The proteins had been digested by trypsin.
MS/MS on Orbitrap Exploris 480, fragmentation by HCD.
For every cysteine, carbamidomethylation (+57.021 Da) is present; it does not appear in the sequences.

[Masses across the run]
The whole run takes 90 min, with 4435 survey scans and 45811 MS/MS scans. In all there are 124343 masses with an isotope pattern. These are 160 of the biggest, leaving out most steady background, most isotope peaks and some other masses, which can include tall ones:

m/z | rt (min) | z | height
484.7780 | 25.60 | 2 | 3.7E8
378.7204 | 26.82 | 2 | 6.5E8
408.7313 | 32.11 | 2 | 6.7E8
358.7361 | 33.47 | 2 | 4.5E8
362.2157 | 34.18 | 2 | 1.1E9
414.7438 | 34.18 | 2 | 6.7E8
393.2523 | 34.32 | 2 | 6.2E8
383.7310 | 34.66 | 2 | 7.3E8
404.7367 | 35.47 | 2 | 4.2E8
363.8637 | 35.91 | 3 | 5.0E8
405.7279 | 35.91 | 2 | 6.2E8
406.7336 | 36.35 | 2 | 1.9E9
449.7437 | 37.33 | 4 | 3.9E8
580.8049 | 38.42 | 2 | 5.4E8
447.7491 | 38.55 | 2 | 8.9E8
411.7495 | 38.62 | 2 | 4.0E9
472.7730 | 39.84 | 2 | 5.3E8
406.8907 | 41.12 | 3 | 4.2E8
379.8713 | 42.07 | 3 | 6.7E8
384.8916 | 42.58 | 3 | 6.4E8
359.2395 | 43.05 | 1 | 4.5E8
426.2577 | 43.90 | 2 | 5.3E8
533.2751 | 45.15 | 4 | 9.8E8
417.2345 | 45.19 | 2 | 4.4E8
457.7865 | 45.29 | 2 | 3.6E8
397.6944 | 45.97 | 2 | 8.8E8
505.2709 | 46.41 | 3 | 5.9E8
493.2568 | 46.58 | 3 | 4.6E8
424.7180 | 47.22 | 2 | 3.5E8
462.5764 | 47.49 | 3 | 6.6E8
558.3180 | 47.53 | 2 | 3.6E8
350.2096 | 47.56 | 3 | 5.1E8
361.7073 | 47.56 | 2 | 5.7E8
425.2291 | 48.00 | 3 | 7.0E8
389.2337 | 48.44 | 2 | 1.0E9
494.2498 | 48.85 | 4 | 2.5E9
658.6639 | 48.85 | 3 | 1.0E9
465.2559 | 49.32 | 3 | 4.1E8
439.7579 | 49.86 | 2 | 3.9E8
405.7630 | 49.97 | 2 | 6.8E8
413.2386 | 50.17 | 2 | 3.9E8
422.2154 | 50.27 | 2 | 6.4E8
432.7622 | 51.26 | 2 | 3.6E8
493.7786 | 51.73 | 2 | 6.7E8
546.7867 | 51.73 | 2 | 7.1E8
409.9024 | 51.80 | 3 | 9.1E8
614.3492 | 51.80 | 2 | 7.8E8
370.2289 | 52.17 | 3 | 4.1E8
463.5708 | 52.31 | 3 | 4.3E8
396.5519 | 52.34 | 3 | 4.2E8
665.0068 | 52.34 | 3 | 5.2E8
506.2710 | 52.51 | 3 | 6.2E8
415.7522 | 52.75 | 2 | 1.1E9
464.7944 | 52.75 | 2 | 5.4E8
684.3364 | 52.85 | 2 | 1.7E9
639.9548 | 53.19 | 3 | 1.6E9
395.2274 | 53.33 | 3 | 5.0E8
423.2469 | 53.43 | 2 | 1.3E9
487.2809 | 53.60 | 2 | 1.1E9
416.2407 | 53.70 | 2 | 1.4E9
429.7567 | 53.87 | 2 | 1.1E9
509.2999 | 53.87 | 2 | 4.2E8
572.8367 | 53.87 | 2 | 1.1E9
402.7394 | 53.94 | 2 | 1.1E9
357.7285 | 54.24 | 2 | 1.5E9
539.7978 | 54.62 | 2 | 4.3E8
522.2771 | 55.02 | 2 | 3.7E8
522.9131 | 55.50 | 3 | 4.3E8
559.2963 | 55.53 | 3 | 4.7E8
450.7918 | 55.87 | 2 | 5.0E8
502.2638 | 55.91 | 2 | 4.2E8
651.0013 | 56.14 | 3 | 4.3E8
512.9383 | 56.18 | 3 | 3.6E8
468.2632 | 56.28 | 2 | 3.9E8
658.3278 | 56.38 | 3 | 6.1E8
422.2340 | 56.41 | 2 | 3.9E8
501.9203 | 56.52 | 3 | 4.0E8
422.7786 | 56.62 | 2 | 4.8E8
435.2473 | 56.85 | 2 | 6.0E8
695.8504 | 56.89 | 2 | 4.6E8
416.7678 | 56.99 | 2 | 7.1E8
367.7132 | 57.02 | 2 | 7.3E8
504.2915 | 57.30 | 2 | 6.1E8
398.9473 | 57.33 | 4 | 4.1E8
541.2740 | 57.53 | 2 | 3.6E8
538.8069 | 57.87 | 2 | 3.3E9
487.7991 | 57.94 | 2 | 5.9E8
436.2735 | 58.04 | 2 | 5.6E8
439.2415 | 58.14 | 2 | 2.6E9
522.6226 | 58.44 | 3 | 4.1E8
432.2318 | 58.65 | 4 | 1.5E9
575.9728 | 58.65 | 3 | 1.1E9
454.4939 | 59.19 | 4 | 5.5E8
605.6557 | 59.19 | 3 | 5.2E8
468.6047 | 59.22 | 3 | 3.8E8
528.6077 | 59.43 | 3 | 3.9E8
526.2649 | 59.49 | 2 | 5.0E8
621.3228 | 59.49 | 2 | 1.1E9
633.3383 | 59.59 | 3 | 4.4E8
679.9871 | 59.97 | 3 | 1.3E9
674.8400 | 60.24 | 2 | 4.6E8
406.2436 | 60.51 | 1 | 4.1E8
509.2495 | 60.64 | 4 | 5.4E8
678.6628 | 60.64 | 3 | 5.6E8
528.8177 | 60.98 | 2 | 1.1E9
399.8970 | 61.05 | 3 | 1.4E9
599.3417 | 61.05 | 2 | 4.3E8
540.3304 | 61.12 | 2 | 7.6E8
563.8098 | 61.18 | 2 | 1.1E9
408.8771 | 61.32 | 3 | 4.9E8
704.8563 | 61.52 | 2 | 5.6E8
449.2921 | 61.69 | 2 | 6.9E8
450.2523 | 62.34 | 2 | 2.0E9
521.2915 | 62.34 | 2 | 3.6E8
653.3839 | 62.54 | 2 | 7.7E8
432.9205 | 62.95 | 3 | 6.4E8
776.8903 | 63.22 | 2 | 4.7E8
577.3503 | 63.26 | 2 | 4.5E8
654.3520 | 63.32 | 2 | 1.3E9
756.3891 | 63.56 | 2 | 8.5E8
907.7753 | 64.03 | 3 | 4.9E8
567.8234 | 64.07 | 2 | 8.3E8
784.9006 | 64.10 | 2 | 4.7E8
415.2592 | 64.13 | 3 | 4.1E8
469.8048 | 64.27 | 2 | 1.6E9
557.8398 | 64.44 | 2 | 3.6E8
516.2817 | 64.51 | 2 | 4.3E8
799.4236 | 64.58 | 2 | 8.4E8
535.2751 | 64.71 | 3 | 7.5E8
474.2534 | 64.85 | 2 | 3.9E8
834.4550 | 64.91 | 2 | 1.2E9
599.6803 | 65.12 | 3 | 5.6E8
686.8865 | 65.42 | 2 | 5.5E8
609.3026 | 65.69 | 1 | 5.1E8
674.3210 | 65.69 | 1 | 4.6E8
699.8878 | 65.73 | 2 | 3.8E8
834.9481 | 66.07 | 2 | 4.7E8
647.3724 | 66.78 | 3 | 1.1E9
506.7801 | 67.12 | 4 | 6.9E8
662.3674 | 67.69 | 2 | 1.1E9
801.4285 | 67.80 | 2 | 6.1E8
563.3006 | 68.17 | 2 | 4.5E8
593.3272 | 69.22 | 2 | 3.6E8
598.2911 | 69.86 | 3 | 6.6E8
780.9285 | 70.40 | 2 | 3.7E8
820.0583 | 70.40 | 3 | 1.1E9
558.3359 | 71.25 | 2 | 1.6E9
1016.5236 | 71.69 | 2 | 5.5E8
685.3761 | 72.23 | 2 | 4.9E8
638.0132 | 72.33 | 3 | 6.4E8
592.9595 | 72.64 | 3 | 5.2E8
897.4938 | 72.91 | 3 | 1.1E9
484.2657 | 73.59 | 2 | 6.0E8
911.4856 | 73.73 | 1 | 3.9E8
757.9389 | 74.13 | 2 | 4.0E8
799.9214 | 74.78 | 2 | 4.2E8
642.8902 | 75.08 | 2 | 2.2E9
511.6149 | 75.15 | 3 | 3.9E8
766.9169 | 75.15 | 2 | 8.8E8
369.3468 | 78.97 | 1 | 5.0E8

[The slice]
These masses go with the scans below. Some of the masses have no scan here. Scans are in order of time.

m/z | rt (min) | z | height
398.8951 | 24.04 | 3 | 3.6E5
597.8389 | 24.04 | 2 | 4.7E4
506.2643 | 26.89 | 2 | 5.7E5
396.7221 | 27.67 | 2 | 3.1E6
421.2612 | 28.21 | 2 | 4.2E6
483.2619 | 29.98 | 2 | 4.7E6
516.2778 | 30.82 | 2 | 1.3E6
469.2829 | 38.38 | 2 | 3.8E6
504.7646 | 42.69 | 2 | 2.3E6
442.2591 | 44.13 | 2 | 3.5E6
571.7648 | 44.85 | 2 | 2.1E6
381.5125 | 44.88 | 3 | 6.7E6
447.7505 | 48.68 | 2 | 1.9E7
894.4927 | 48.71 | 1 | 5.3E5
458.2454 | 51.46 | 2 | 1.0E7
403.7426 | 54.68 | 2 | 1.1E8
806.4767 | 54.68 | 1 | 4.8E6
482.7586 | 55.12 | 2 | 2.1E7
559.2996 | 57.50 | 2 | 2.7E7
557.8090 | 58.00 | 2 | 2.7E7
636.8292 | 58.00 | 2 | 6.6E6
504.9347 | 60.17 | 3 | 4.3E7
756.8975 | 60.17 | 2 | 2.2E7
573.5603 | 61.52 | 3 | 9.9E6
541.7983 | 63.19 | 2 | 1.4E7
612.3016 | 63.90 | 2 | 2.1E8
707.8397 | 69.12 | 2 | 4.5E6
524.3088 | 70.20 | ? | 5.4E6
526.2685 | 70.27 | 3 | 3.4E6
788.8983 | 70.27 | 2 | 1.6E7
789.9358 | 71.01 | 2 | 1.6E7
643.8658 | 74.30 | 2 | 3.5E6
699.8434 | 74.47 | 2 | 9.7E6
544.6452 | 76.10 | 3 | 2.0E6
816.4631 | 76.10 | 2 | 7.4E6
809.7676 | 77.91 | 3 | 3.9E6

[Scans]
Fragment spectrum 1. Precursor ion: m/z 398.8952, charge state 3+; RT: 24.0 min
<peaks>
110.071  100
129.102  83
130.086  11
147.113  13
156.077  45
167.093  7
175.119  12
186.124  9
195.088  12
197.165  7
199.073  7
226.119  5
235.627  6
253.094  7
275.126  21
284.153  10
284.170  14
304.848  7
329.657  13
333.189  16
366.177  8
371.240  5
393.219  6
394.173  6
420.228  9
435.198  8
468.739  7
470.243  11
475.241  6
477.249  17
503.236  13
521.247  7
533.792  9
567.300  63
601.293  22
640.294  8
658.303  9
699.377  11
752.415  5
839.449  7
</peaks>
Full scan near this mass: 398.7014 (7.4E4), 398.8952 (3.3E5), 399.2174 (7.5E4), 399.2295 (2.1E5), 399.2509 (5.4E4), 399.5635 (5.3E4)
Peak assignments:
  110.071 Imm-H
  167.093 int. HG-CO
  175.119 y1
  186.124 int. GK
  195.088 int. HG
  235.627 y4++
  284.153 y5++
  333.189 y3
  393.219 prec-NH3+++
  420.228 y8++
  468.739 y9-NH3++
  470.243 y4
  477.249 y9++
  533.792 y10++
  567.300 y5
  752.415 y7
  839.449 y8
Proposed sequence: KLNSGKPHGTR 99%

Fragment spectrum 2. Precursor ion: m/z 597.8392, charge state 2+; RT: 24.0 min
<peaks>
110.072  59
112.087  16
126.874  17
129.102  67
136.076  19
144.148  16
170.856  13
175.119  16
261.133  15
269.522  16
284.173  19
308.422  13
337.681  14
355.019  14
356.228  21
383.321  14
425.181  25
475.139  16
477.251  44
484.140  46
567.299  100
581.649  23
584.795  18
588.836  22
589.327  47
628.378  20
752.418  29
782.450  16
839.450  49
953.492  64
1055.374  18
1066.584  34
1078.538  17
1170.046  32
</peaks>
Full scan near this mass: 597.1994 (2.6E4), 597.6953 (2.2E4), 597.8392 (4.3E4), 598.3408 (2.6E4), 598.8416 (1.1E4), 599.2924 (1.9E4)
Same neutral mass as scan 1, in a different charge state and at about the same time. The peaks in common include that scan's y1, y5, y7, y8 and y9++.
Peak assignments:
  110.072 Imm-H
  112.087 Imm-R-NH3
  175.119 y1
  356.228 b3
  477.251 y9++
  567.299 y5
  588.836 prec-H2O++
  589.327 prec-NH3++
  628.378 b6
  752.418 y7
  839.450 y8
  953.492 y9
  1066.584 y10
Proposed sequence: KLNSGKPHGTR 99%

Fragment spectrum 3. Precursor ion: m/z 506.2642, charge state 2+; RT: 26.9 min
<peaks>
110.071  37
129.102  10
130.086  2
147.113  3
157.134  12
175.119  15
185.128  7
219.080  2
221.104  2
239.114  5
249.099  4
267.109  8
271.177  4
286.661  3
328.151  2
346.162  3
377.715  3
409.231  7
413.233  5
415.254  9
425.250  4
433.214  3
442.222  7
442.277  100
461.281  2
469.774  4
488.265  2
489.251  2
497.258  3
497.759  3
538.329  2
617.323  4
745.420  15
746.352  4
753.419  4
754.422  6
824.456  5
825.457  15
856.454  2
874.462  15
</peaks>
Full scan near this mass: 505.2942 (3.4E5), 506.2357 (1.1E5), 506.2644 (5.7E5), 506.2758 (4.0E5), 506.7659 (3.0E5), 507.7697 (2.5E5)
Peak assignments:
  110.071 Imm-H
  129.102 y1-H2O
  130.086 y1-NH3
  147.113 y1
  239.114 a2
  249.099 b2-H2O
  267.109 b2
  433.214 b7++
  497.258 prec-H2O++
  745.420 y6
  856.454 y7-H2O
  874.462 y7
Proposed sequence: HEAERLEK 60%

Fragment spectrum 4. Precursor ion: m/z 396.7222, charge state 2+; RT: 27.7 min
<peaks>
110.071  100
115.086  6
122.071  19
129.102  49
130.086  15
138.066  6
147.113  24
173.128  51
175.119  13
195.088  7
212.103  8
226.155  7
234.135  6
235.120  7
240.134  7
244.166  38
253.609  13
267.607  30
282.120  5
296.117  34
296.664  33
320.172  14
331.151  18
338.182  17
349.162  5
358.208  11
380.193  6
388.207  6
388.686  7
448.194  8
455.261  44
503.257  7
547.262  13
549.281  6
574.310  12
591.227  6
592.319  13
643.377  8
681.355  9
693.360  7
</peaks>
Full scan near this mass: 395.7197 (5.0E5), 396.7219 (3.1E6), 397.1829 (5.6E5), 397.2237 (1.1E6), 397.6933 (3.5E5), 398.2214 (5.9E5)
Peak assignments:
  110.071 Imm-H
  129.102 y1-H2O
  130.086 y1-NH3
  147.113 y1
  173.128 a2
  212.103 int. PN
  226.155 y2-H2O
  235.120 int. HP
  244.166 y2
  296.664 y5++
  320.172 b3-H2O
  338.182 b3
  349.162 int. HPN
  358.208 y3
  388.207 prec-NH3++
  455.261 y4
  549.281 b5
  592.319 y5
Proposed sequence: SIHPNPK 99%

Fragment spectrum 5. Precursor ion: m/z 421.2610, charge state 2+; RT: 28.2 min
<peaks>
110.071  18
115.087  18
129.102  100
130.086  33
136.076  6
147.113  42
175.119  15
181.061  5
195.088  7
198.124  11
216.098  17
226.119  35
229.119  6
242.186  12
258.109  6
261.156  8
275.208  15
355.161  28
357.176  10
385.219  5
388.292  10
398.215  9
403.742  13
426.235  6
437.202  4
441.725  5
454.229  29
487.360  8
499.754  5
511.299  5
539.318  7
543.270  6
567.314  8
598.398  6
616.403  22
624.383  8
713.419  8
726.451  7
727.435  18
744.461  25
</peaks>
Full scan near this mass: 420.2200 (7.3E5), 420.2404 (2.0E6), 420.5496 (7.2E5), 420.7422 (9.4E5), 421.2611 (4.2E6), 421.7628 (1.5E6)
Peak assignments:
  129.102 y1-H2O
  130.086 y1-NH3
  147.113 y1
  198.124 a2
  226.119 b2
  229.119 int. EV
  242.186 int. LK
  258.109 int. QE
  275.208 y2
  355.161 b3
  357.176 int. QEV
  388.292 y3
  426.235 a4
  437.202 b4-NH3
  454.229 b4
  487.360 y4
  539.318 a5
  567.314 b5
  598.398 y5-H2O
  616.403 y5
  726.451 y6-H2O
  727.435 y6-NH3
  744.461 y6
Proposed sequence: PQEVLKK 99%

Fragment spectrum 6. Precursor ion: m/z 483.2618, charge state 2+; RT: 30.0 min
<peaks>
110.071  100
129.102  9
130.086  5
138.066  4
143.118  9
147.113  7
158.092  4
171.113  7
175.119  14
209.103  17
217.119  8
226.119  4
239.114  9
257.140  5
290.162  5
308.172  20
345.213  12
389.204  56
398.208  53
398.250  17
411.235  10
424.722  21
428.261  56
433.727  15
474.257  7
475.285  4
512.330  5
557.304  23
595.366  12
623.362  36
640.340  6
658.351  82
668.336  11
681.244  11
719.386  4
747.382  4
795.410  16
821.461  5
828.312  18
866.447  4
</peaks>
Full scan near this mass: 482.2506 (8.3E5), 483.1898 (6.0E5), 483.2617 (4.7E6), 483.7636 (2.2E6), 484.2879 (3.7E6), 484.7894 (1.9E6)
Peak assignments:
  110.071 Imm-H
  143.118 a2
  158.092 y1-NH3
  171.113 b2
  175.119 y1
  209.103 int. AH
  239.114 int. HT
  290.162 b3-H2O
  308.172 b3
  389.204 y7-H2O++
  398.208 y7++
  411.235 y4-NH3
  424.722 y8-H2O++
  428.261 y4
  433.727 y8++
  474.257 prec-H2O++
  557.304 y5
  640.340 y6-H2O
  658.351 y6
  795.410 y7
  866.447 y8
Proposed sequence: VAHTEPGVR 99%

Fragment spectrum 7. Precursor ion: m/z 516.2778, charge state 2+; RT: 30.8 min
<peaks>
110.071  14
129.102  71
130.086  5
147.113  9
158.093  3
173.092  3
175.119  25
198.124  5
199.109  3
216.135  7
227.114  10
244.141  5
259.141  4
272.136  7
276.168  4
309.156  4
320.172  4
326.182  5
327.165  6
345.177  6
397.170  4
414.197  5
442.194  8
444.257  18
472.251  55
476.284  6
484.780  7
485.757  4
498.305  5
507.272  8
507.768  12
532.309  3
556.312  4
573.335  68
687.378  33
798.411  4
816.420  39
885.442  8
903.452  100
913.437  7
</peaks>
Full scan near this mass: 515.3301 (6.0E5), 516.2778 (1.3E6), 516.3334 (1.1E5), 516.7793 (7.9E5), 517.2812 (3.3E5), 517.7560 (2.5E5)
Peak assignments:
  158.093 y1-NH3
  175.119 y1
  198.124 b2-H2O
  199.109 b2-NH3
  216.135 b2
  259.141 y2-NH3
  276.168 y2
  327.165 b3-H2O
  345.177 b3
  442.194 b4-NH3
  476.284 y4
  507.272 prec-H2O++
  507.768 prec-NH3++
  556.312 y5-NH3
  573.335 y5
  687.378 y6
  798.411 y7-H2O
  816.420 y7
  885.442 y8-H2O
  903.452 y8
Proposed sequence: KSENPSITR 99%

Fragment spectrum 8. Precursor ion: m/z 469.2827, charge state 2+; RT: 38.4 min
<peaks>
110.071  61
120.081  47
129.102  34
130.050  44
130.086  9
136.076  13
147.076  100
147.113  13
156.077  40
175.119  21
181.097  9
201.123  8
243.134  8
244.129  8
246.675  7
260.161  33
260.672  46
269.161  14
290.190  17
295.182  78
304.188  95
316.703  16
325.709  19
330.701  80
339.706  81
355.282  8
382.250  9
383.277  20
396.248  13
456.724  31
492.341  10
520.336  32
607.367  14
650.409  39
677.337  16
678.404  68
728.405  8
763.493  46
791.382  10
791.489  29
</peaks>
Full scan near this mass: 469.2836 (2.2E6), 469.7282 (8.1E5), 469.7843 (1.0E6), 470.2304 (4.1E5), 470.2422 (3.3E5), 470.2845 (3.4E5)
Peak assignments:
  110.071 Imm-H
  130.050 y1-NH3
  147.076 y1
  243.134 y2-NH3
  260.161 y2
  260.672 b4++
  295.182 b5-H2O++
  304.188 b5++
  330.701 b6-H2O++
  339.706 b6++
  355.282 a3
  383.277 b3
  396.248 b7++
  492.341 a4
  520.336 b4
  607.367 b5
  650.409 a6
  678.404 b6
  763.493 a7
  791.489 b7
Proposed sequence: RIIHSALQ 95%

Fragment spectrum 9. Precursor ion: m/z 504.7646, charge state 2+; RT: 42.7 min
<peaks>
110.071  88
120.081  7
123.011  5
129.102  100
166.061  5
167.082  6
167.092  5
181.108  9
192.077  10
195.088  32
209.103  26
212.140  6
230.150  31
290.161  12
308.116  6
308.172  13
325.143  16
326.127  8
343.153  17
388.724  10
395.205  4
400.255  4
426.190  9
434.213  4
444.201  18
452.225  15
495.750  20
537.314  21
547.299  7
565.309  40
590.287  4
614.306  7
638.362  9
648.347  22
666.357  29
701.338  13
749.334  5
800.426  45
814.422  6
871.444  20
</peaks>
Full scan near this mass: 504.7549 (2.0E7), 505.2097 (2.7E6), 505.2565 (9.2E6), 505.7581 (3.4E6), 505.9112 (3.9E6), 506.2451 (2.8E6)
Peak assignments: none made
Proposed sequence: unassigned

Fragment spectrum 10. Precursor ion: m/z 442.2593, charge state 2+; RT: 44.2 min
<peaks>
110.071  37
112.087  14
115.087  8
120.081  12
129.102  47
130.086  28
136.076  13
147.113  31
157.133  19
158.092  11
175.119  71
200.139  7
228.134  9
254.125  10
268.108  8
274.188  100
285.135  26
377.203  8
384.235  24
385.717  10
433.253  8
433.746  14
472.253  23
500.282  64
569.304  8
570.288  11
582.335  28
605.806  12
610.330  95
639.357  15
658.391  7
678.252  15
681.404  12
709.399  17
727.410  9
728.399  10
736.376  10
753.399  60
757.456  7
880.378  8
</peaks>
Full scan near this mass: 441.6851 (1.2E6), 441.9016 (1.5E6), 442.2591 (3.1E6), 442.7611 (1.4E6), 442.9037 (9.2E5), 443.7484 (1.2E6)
Peak assignments: none made
Proposed sequence: none found

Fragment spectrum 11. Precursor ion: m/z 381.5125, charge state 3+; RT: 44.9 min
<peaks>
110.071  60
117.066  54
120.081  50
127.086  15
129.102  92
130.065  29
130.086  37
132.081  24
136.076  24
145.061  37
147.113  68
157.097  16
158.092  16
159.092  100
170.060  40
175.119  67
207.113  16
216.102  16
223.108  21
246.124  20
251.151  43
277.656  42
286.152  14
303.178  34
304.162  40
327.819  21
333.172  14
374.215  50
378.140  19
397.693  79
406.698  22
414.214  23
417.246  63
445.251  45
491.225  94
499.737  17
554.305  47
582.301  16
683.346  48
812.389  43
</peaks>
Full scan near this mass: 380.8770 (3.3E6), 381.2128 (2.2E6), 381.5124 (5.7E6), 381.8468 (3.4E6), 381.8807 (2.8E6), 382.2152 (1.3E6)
Peak assignments:
  110.071 Imm-H
  117.066 a2
  145.061 b2
  158.092 y1-NH3
  159.092 Imm-W
  175.119 y1
  277.656 y4++
  286.152 y2-H2O
  304.162 y2
  333.172 y5-H2O++
  397.693 y6-H2O++
  406.698 y6++
  417.246 y3
  491.225 y7-NH3++
  499.737 y7++
  554.305 y4
  683.346 y5
  812.389 y6
Proposed sequence: GSWEEHLER 99%
Further peaks fit a co-eluting peptide: LHYVSVAAAGR [z=3] - b2 251.151, y3 303.178, y4 374.215, b3 414.214, y5 445.251

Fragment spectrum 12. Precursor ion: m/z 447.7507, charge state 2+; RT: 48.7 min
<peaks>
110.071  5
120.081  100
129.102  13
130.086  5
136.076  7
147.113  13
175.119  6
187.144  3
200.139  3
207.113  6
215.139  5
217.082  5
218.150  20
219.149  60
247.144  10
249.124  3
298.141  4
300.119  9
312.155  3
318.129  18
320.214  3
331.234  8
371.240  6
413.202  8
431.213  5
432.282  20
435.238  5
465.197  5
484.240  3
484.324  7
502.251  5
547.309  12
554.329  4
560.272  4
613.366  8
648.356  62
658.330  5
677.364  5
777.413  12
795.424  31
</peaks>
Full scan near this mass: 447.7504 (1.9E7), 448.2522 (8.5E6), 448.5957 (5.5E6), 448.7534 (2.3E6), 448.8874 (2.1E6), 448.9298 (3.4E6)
Peak assignments:
  120.081 Imm-F
  129.102 y1-H2O
  130.086 y1-NH3
  147.113 y1
  187.144 int. TL-CO
  200.139 y2-H2O
  215.139 int. TL
  217.082 int. TD
  218.150 y2
  219.149 a2
  247.144 b2
  249.124 int. FT
  300.119 int. TDT-H2O
  318.129 int. TDT
  331.234 y3
  431.213 int. TDTL
  432.282 y4
  465.197 int. FTDT
  547.309 y5
  648.356 y6
  777.413 y7-H2O
  795.424 y7
Proposed sequence: VFTDTLAK 99%

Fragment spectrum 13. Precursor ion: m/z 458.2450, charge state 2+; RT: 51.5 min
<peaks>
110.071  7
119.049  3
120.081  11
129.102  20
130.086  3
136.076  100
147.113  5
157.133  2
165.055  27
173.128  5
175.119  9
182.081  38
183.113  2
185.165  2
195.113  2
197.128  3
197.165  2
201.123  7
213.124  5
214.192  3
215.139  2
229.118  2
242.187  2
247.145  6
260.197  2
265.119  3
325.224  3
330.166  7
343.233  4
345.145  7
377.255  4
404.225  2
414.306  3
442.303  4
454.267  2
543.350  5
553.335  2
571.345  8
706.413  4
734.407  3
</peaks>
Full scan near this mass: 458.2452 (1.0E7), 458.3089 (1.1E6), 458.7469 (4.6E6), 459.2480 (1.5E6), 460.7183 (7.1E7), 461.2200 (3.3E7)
Peak assignments: none made
Proposed sequence: no confident match

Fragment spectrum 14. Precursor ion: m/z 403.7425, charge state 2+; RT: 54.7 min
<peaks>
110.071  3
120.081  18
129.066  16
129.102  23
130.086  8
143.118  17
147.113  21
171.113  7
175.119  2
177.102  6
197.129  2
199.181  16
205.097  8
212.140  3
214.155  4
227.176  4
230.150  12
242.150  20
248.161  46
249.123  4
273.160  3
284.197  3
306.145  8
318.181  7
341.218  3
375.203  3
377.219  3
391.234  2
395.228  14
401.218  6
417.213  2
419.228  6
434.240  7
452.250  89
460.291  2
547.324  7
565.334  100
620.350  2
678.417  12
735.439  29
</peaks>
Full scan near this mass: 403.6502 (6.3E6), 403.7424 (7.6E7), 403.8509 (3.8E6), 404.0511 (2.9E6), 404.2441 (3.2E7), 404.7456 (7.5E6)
Peak assignments:
  120.081 Imm-F
  129.066 b2
  129.102 y1-H2O
  130.086 y1-NH3
  143.118 int. GI-CO
  147.113 y1
  171.113 int. GI
  177.102 int. GF-CO
  199.181 int. II-CO
  205.097 int. GF
  214.155 a3
  227.176 int. II
  230.150 y2-H2O
  242.150 b3
  248.161 y2
  249.123 int. FT
  284.197 int. GII
  306.145 int. GFT
  318.181 int. IGF
  341.218 int. GIIG
  377.219 y3-H2O
  395.228 y3
  419.228 int. IGFT
  434.240 y4-H2O
  452.250 y4
  547.324 y5-H2O
  565.334 y5
  678.417 y6
  735.439 y7
Proposed sequence: AGIIGFTK 99%

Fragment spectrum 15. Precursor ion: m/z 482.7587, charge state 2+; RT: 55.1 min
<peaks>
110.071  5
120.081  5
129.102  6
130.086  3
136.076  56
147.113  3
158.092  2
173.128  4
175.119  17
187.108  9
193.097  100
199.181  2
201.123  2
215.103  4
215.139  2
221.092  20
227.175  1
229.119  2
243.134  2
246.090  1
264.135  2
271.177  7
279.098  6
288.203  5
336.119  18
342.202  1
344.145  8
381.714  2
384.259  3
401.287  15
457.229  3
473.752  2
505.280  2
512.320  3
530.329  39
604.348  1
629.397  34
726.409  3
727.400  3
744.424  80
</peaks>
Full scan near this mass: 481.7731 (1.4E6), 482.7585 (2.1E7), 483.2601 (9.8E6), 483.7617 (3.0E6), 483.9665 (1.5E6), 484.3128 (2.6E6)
Peak assignments:
  136.076 Imm-Y
  158.092 y1-NH3
  175.119 y1
  187.108 int. DV-CO
  193.097 a2
  199.181 int. II-CO
  201.123 int. VE-CO
  215.103 int. DV
  215.139 int. EI-CO
  221.092 b2
  227.175 int. II
  229.119 int. VE
  243.134 int. EI
  271.177 y2-NH3
  279.098 int. YD
  288.203 y2
  336.119 b3
  342.202 int. VEI
  344.145 int. DVE
  384.259 y3-NH3
  401.287 y3
  457.229 int. DVEI
  473.752 prec-H2O++
  512.320 y4-H2O
  530.329 y4
  629.397 y5
  726.409 y6-H2O
  727.400 y6-NH3
  744.424 y6
Proposed sequence: GYDVEIIR 99%

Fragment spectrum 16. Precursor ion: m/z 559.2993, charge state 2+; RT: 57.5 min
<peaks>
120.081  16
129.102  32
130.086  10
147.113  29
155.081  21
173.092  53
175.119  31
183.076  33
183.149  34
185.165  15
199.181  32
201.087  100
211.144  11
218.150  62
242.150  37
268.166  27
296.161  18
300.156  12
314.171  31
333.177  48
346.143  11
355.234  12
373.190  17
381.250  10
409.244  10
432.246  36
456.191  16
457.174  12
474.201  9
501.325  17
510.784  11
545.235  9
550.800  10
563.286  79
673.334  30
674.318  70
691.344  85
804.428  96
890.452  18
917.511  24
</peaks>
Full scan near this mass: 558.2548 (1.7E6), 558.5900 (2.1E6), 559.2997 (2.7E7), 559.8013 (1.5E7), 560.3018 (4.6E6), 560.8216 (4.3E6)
Peak assignments:
  129.102 y1-H2O
  130.086 y1-NH3
  147.113 y1
  173.092 a2
  183.076 b2-H2O
  201.087 b2
  218.150 y2
  242.150 int. IQ
  296.161 b3-H2O
  314.171 b3
  333.177 y3
  346.143 int. MVD
  355.234 int. IIQ
  373.190 int. IQM
  409.244 b4-H2O
  432.246 y4
  474.201 int. QMVD
  563.286 y5
  673.334 y6-H2O
  674.318 y6-NH3
  691.344 y6
  804.428 y7
  917.511 y8
Proposed sequence: EAIIQMVDAK 99%

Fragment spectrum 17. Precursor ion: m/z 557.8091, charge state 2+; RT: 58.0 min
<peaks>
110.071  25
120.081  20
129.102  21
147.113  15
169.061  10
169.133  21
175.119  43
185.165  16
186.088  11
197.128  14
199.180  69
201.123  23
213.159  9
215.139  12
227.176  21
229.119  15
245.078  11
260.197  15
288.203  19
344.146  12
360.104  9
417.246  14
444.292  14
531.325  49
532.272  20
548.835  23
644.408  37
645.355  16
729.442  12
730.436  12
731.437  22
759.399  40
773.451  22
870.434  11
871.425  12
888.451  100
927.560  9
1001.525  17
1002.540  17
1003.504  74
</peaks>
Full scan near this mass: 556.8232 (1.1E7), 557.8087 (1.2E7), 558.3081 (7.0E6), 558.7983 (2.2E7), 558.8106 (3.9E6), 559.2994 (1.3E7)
Peak assignments:
  175.119 y1
  199.180 a2
  201.123 int. LD-CO
  227.176 b2
  229.119 int. LD
  245.078 int. DE
  288.203 y2
  417.246 y3
  532.272 y4
  645.355 y5
  759.399 y6
  870.434 y7-H2O
  1001.525 y8
Proposed sequence: LLENLDEIR 99%

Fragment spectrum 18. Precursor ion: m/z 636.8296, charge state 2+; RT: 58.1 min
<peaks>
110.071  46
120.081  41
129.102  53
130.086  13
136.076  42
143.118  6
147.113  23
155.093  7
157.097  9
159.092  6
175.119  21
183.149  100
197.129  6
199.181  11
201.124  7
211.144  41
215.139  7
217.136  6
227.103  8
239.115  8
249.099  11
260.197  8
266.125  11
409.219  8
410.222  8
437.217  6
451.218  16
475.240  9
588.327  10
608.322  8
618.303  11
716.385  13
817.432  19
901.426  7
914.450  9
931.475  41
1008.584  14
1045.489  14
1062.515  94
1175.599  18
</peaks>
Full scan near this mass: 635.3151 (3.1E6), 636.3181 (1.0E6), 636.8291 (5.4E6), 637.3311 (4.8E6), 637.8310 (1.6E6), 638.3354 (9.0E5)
Peak assignments:
  159.092 Imm-W
  175.119 y1
  183.149 a2
  211.144 b2
  409.219 y6++
  475.240 y3
  588.327 y4
  716.385 y5
  817.432 y6
  914.450 y7-NH3
  931.475 y7
  1045.489 y8-NH3
  1062.515 y8
  1175.599 y9
Proposed sequence: PIMNTQINWR 99%

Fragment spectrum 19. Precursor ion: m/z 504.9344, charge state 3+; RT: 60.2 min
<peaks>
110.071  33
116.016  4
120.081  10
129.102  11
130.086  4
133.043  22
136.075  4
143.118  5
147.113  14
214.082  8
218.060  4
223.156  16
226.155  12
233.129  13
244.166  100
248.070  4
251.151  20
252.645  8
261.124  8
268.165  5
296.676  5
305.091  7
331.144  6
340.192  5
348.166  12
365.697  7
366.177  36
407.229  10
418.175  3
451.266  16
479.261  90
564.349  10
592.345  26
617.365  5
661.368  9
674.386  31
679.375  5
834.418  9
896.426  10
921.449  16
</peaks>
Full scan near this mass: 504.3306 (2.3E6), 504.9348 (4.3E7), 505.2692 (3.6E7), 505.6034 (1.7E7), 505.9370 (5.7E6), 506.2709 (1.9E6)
Peak assignments:
  110.071 Imm-H
  129.102 y1-H2O
  130.086 y1-NH3
  133.043 Imm-C(cam)
  136.075 Imm-Y
  147.113 y1
  218.060 int. CG
  223.156 a2
  226.155 y2-H2O
  233.129 int. PY-CO
  244.166 y2
  248.070 int. SC
  251.151 b2
  252.645 y4++
  261.124 int. PY
  268.165 int. GLP
  296.676 b5++
  305.091 int. SCG
  331.144 int. CGL
  340.192 b6++
  348.166 b3-H2O
  366.177 b3
  407.229 y3
  418.175 int. ISCG
  451.266 a4
  479.261 b4
  564.349 a5
  592.345 b5
  617.365 y5
  661.368 b6-H2O
  674.386 y6
  679.375 b6
  834.418 y7
  896.426 b8
  921.449 y8
Proposed sequence: HIDLISCGLPYPK 99%

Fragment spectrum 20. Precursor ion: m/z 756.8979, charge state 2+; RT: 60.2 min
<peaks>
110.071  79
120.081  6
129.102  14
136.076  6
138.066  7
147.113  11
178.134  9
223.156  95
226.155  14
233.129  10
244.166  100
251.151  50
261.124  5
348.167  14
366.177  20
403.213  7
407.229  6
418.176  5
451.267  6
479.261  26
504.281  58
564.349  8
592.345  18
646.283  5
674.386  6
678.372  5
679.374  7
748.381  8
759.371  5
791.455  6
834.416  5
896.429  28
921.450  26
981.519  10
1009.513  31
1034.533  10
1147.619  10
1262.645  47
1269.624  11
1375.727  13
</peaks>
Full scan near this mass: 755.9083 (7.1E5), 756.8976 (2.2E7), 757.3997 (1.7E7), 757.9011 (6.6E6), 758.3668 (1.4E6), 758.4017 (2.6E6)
Same neutral mass as scan 19, at another charge and at about the same time. Recurring here: that scan's b6, b8, y1, y2, y3, y6, y7 and y8.
Peak assignments:
  110.071 Imm-H
  129.102 y1-H2O
  136.076 Imm-Y
  147.113 y1
  223.156 a2
  226.155 y2-H2O
  233.129 int. PY-CO
  244.166 y2
  251.151 b2
  261.124 int. PY
  348.167 b3-H2O
  366.177 b3
  407.229 y3
  418.176 int. ISCG
  451.267 a4
  479.261 b4
  504.281 y4
  564.349 a5
  592.345 b5
  674.386 y6
  679.374 b6
  748.381 prec-NH3++
  834.416 y7
  896.429 b8
  921.450 y8
  981.519 a9
  1009.513 b9
  1034.533 y9
  1147.619 y10
  1262.645 y11
  1269.624 b11
  1375.727 y12
Proposed sequence: HIDLISCGLPYPK 99%

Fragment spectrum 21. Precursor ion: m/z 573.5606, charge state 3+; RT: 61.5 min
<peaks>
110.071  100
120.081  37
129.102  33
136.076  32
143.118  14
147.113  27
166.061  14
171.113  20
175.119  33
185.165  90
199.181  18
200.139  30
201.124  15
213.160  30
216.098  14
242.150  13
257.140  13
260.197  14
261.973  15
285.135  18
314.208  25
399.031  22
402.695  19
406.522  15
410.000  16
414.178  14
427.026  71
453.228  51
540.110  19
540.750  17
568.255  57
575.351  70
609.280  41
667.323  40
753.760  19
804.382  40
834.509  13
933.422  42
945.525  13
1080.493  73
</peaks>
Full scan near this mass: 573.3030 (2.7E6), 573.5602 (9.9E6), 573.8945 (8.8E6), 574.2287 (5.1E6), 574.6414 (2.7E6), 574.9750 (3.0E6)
Peak assignments: none made
Proposed sequence: no reliable match

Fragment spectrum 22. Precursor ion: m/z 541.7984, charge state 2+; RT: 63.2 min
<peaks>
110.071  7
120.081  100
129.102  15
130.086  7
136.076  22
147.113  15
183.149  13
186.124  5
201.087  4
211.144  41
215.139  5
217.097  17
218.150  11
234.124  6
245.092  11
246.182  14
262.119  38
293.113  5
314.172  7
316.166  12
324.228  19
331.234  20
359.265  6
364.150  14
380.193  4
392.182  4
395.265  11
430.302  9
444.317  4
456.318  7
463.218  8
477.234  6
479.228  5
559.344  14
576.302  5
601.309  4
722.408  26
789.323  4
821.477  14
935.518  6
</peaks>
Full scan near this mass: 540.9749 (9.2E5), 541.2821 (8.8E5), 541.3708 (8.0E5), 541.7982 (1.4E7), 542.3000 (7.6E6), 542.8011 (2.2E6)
Peak assignments:
  120.081 Imm-F
  129.102 y1-H2O
  130.086 y1-NH3
  136.076 Imm-Y
  147.113 y1
  201.087 int. EA
  234.124 a2
  245.092 b2-NH3
  246.182 y2
  262.119 b2
  293.113 int. YE
  314.172 int. EAL
  359.265 y3
  364.150 int. YEA
  392.182 int. VYE
  430.302 y4
  463.218 int. VYEA
  477.234 int. YEAL
  559.344 y5
  722.408 y6
  821.477 y7
  935.518 y8
Proposed sequence: FNVYEALVK 99%

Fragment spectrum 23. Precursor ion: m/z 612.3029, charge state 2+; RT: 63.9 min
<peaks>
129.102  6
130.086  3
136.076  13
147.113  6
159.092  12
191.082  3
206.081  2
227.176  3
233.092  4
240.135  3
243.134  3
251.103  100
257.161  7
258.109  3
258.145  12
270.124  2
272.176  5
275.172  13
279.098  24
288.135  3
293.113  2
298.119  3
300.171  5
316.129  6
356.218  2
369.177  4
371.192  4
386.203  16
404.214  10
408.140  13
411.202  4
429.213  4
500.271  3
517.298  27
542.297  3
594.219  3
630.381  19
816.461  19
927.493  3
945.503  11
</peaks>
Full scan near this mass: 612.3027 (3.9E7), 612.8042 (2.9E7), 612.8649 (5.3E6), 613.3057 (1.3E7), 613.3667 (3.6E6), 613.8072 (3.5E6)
Peak assignments:
  129.102 y1-H2O
  130.086 y1-NH3
  136.076 Imm-Y
  147.113 y1
  159.092 Imm-W
  227.176 int. IL
  243.134 int. LE
  251.103 a2
  257.161 y2-H2O
  258.109 int. EQ
  258.145 y2-NH3
  272.176 int. WI-CO
  275.172 y2
  279.098 b2
  288.135 int. EW-CO
  293.113 int. YE
  298.119 int. EW-H2O
  300.171 int. WI
  316.129 int. EW
  356.218 int. ILE
  371.192 int. LEQ
  386.203 y3-H2O
  404.214 y3
  408.140 b3
  411.202 int. EWI-H2O
  429.213 int. EWI
  500.271 y4-NH3
  517.298 y4
  542.297 int. EWIL
  594.219 b4
  630.381 y5
  816.461 y6
  927.493 y7-H2O
  945.503 y7
Proposed sequence: DYEWILEQK 99%

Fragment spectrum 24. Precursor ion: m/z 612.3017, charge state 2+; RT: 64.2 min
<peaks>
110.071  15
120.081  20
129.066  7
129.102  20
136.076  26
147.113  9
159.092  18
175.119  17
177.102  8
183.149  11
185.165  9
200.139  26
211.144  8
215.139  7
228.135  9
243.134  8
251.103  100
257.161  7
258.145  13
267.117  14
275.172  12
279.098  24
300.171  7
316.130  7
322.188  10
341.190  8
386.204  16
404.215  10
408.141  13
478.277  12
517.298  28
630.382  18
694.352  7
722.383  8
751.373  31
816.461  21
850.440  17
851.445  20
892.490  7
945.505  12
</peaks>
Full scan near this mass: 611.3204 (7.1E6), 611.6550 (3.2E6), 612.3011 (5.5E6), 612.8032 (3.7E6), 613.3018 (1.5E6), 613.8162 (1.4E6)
The same precursor as scan 23 and at about the same time. Shared peaks include that scan's b3, y1, y2, y3, y4, y5, y6 and y7.
Peak assignments:
  129.102 y1-H2O
  136.076 Imm-Y
  147.113 y1
  159.092 Imm-W
  215.139 int. LE-CO
  243.134 int. LE
  251.103 a2
  257.161 y2-H2O
  258.145 y2-NH3
  275.172 y2
  279.098 b2
  300.171 int. WI
  316.130 int. EW
  386.204 y3-H2O
  404.215 y3
  408.141 b3
  517.298 y4
  630.382 y5
  816.461 y6
  945.505 y7
Proposed sequence: DYEWILEQK 99%

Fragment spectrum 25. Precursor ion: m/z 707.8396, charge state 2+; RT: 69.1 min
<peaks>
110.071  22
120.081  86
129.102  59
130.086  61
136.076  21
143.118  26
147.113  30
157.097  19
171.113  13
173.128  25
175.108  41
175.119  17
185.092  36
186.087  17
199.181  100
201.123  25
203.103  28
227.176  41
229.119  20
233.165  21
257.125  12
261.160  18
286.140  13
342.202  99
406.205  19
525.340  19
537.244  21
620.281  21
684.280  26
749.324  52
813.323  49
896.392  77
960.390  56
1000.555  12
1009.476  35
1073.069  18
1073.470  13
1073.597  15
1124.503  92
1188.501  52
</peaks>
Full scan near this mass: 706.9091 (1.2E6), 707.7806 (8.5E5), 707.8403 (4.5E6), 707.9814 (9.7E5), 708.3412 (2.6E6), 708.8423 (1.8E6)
Peak assignments:
  120.081 Imm-F
  175.119 y1
  199.181 a2
  201.123 int. LD-CO
  227.176 b2
  229.119 int. LD
  233.165 int. LF-CO
  261.160 int. LF
  342.202 b3
  406.205 y4
  537.244 y5
  620.281 y6-CH4SO
  684.280 y6
  749.324 y7-CH4SO
  813.323 y7
  896.392 y8-CH4SO
  960.390 y8
  1009.476 b8
  1073.470 y9
  1124.503 y10-CH4SO
  1188.501 y10
Proposed sequence: ILDLFEM[Oxidation]MSGSR 90%; else ILDLFEMM[Oxidation]SGSR 5%
The peaks do not settle the modification site.

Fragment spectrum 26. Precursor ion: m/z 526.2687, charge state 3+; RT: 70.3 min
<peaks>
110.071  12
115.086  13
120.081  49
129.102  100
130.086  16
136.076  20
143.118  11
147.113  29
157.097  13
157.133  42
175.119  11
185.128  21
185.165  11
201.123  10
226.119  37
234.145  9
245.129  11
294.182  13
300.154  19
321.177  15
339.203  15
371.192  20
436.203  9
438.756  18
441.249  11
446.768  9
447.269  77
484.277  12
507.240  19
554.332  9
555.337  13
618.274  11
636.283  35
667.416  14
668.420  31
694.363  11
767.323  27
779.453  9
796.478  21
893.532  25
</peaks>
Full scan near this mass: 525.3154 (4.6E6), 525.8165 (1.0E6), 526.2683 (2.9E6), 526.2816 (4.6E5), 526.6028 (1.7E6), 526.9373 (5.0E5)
Peak assignments:
  129.102 y1-H2O
  130.086 y1-NH3
  147.113 y1
  157.133 a2
  185.128 b2
  234.145 y2
  300.154 b3
  321.177 y3
  371.192 b4
  436.203 y4
  484.277 b5
  507.240 y5
  618.274 y6-H2O
  636.283 y6
  767.323 y7
Proposed sequence: ALDAIVNLMEADSSK 99%

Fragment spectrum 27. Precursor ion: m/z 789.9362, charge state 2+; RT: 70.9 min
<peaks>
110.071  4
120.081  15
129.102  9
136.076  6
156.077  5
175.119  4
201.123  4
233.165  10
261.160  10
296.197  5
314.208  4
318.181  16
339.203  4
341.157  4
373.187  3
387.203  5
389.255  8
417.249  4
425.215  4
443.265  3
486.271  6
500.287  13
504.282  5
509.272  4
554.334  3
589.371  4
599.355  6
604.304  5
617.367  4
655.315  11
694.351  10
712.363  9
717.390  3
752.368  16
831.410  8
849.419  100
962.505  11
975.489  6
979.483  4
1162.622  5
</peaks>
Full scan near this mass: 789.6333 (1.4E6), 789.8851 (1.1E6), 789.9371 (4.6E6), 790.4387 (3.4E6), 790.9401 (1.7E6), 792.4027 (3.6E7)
Peak assignments: none made
Proposed sequence: no peptide assigned

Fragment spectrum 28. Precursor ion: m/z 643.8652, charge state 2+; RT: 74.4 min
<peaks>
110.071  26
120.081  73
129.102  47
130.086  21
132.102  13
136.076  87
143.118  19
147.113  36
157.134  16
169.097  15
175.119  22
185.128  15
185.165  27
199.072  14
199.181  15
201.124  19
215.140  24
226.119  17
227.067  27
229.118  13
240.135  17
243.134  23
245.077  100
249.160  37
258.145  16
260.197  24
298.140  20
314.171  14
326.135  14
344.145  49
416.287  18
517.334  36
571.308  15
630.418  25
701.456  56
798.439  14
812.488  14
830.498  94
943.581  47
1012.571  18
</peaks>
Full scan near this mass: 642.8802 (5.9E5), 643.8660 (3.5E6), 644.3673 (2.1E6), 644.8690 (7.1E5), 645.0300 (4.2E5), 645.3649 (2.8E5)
Peak assignments:
  129.102 y1-H2O
  130.086 y1-NH3
  147.113 y1
  157.134 int. AI-CO
  185.128 int. AI
  215.140 int. IT
  227.067 b2-H2O
  240.135 int. TGV-H2O
  243.134 int. IE
  245.077 b2
  258.145 int. TGV
  260.197 y2
  314.171 int. IEA
  326.135 b3-H2O
  344.145 b3
  416.287 y4
  517.334 y5
  630.418 y6
  701.456 y7
  812.488 y8-H2O
  830.498 y8
  943.581 y9
Proposed sequence: EDVIEAITGVLK 99%

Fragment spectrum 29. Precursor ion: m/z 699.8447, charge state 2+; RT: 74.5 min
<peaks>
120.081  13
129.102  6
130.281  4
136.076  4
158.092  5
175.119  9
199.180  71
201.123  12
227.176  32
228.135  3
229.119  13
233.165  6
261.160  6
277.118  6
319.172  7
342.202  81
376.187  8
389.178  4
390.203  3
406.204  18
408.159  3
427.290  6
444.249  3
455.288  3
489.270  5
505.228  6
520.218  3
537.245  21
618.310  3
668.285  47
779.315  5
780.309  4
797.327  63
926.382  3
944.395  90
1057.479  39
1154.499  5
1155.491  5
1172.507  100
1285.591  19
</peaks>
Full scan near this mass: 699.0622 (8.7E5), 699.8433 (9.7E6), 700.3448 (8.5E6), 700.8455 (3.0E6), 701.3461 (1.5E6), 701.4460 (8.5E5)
Relative to scan 25, this peptide measures about 15.99 Da lighter. Shared peaks include scan 25's b2, b3, y1, y4 and y5. Moved by the same mass: that scan's y6 to 668.285, y7 to 797.327, y8 to 944.395, y9 to 1057.479, y10 to 1172.507.
Peak assignments:
  120.081 Imm-F
  158.092 y1-NH3
  175.119 y1
  199.180 a2
  201.123 int. LD-CO
  227.176 b2
  229.119 int. LD
  233.165 int. LF-CO
  261.160 int. LF
  277.118 int. FE
  319.172 y3
  342.202 b3
  376.187 int. DLF
  389.178 y4-NH3
  390.203 int. LFE
  406.204 y4
  408.159 int. FEM
  427.290 a4
  455.288 b4
  489.270 int. LDLF
  505.228 int. DLFE
  520.218 y5-NH3
  537.245 y5
  668.285 y6
  779.315 y7-H2O
  797.327 y7
  926.382 y8-H2O
  944.395 y8
  1057.479 y9
  1154.499 y10-H2O
  1172.507 y10
  1285.591 y11
Proposed sequence: ILDLFEMMSGSR 99%

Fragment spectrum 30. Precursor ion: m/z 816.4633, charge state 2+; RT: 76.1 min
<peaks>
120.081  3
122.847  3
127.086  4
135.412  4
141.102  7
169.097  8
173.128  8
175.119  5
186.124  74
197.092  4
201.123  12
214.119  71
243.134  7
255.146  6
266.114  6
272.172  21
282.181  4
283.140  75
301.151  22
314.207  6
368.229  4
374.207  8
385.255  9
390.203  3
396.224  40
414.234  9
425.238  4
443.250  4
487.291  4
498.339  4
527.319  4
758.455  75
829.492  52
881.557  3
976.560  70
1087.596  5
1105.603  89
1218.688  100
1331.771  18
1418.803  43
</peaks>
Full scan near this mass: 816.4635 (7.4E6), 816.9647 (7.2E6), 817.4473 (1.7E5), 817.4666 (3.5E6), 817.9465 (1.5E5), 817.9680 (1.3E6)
Peak assignments:
  120.081 Imm-F
  141.102 int. AP-CO
  169.097 int. AP
  173.128 int. SI-CO
  175.119 y1
  186.124 a2
  197.092 b2-NH3
  201.123 int. SI
  214.119 b2
  243.134 int. IE
  255.146 y2-NH3
  272.172 y2
  283.140 b3-H2O
  301.151 b3
  314.207 int. SII
  368.229 y3-NH3
  374.207 int. PYL
  385.255 y3
  390.203 int. IEF
  396.224 b4-H2O
  414.234 b4
  443.250 int. SIIE
  487.291 int. PYLL
  498.339 y4
  527.319 b5
  758.455 y6
  829.492 y7
  976.560 y8
  1087.596 y9-H2O
  1105.603 y9
  1218.688 y10
  1331.771 y11
  1418.803 y12
Proposed sequence: NVSIIEFAPYLLPR 99%

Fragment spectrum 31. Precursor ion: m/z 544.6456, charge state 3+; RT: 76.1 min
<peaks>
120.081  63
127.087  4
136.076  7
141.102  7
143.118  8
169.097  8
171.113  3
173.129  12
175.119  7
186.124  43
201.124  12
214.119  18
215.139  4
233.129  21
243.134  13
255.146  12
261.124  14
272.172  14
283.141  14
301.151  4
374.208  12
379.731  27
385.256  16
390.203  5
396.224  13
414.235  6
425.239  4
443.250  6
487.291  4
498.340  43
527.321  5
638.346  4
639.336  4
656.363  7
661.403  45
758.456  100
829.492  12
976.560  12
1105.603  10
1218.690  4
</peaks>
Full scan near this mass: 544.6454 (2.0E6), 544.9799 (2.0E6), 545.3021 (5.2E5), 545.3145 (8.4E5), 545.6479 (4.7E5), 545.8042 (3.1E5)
Same neutral mass as scan 30, at another charge and at about the same time. Recurring here: scan 30's y2, y3, y4, y6, y7, y8, y9 and y10.
Peak assignments:
  120.081 Imm-F
  136.076 Imm-Y
  141.102 int. AP-CO
  169.097 int. AP
  173.129 int. SI-CO
  175.119 y1
  186.124 a2
  201.124 int. SI
  214.119 b2
  215.139 int. IE-CO
  233.129 int. PY-CO
  243.134 int. IE
  255.146 y2-NH3
  261.124 int. PY
  272.172 y2
  283.141 b3-H2O
  301.151 b3
  374.208 int. PYL
  379.731 y6++
  385.256 y3
  390.203 int. IEF
  396.224 b4-H2O
  414.235 b4
  443.250 int. SIIE
  487.291 int. PYLL
  498.340 y4
  527.321 b5
  638.346 b6-H2O
  639.336 b6-NH3
  656.363 b6
  661.403 y5
  758.456 y6
  829.492 y7
  976.560 y8
  1105.603 y9
  1218.690 y10
Proposed sequence: NVSIIEFAPYLLPR 99%

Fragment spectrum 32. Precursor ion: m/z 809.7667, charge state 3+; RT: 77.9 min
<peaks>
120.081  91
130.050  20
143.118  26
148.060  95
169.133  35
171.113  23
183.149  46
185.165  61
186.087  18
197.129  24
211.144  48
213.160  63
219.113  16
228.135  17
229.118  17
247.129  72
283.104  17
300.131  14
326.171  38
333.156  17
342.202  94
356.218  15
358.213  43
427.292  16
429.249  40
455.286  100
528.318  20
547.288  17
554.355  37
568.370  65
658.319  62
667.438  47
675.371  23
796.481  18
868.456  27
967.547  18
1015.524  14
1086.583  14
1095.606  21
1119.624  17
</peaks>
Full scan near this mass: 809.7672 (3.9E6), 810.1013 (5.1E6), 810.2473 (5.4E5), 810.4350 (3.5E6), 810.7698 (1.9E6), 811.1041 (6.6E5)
Peak assignments:
  120.081 Imm-F
  130.050 y1-H2O
  143.118 int. AV-CO
  148.060 y1
  169.133 int. PV-CO
  171.113 int. AV
  183.149 int. PL-CO
  185.165 a2
  186.087 int. GQ
  197.129 int. PV
  211.144 int. PL
  213.160 b2
  219.113 int. FA
  229.118 y2-H2O
  247.129 y2
  300.131 int. NGQ
  326.171 int. PVE
  333.156 int. FGQ
  342.202 b3
  356.218 int. EIL
  358.213 int. PLF
  427.292 a4
  429.249 int. PLFA
  455.286 b4
  528.318 int. PLFAV
  568.370 b5
  658.319 int. PVEFGQ
  667.438 b6
  675.371 y6
  796.481 b7
  967.547 b9
  1095.606 b10
Proposed sequence: IVEILVENGQPVEFGQPLFAVE 99%

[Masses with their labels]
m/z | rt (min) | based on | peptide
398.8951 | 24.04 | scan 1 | KLNSGKPHGTR
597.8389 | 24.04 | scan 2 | KLNSGKPHGTR
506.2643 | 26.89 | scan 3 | HEAERLEK (uncertain)
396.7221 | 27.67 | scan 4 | SIHPNPK
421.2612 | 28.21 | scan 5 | PQEVLKK
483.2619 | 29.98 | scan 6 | VAHTEPGVR
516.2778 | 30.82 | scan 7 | KSENPSITR
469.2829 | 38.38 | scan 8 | RIIHSALQ
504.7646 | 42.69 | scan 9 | unknown
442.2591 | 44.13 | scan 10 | unknown
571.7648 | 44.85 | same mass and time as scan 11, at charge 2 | GSWEEHLER
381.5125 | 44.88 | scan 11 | GSWEEHLER
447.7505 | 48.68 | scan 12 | VFTDTLAK
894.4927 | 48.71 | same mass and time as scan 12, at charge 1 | VFTDTLAK
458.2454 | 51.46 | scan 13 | unknown
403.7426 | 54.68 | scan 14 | AGIIGFTK
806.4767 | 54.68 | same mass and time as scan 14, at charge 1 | AGIIGFTK
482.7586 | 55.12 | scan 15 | GYDVEIIR
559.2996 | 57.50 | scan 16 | EAIIQMVDAK
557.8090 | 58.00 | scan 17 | LLENLDEIR
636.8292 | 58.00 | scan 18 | PIMNTQINWR
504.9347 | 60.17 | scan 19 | HIDLISCGLPYPK
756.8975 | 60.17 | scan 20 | HIDLISCGLPYPK
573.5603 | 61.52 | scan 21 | unknown
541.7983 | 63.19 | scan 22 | FNVYEALVK
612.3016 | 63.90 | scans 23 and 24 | DYEWILEQK
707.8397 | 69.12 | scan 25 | ILDLFEM[Oxidation]MSGSR (site uncertain)
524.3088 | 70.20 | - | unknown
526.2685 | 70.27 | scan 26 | ALDAIVNLMEADSSK
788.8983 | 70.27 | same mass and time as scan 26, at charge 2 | ALDAIVNLMEADSSK
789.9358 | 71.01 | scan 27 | unknown
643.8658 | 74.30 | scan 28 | EDVIEAITGVLK
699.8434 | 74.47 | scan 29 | ILDLFEMMSGSR
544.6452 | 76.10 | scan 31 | NVSIIEFAPYLLPR
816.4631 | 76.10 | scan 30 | NVSIIEFAPYLLPR
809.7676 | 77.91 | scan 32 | IVEILVENGQPVEFGQPLFAVE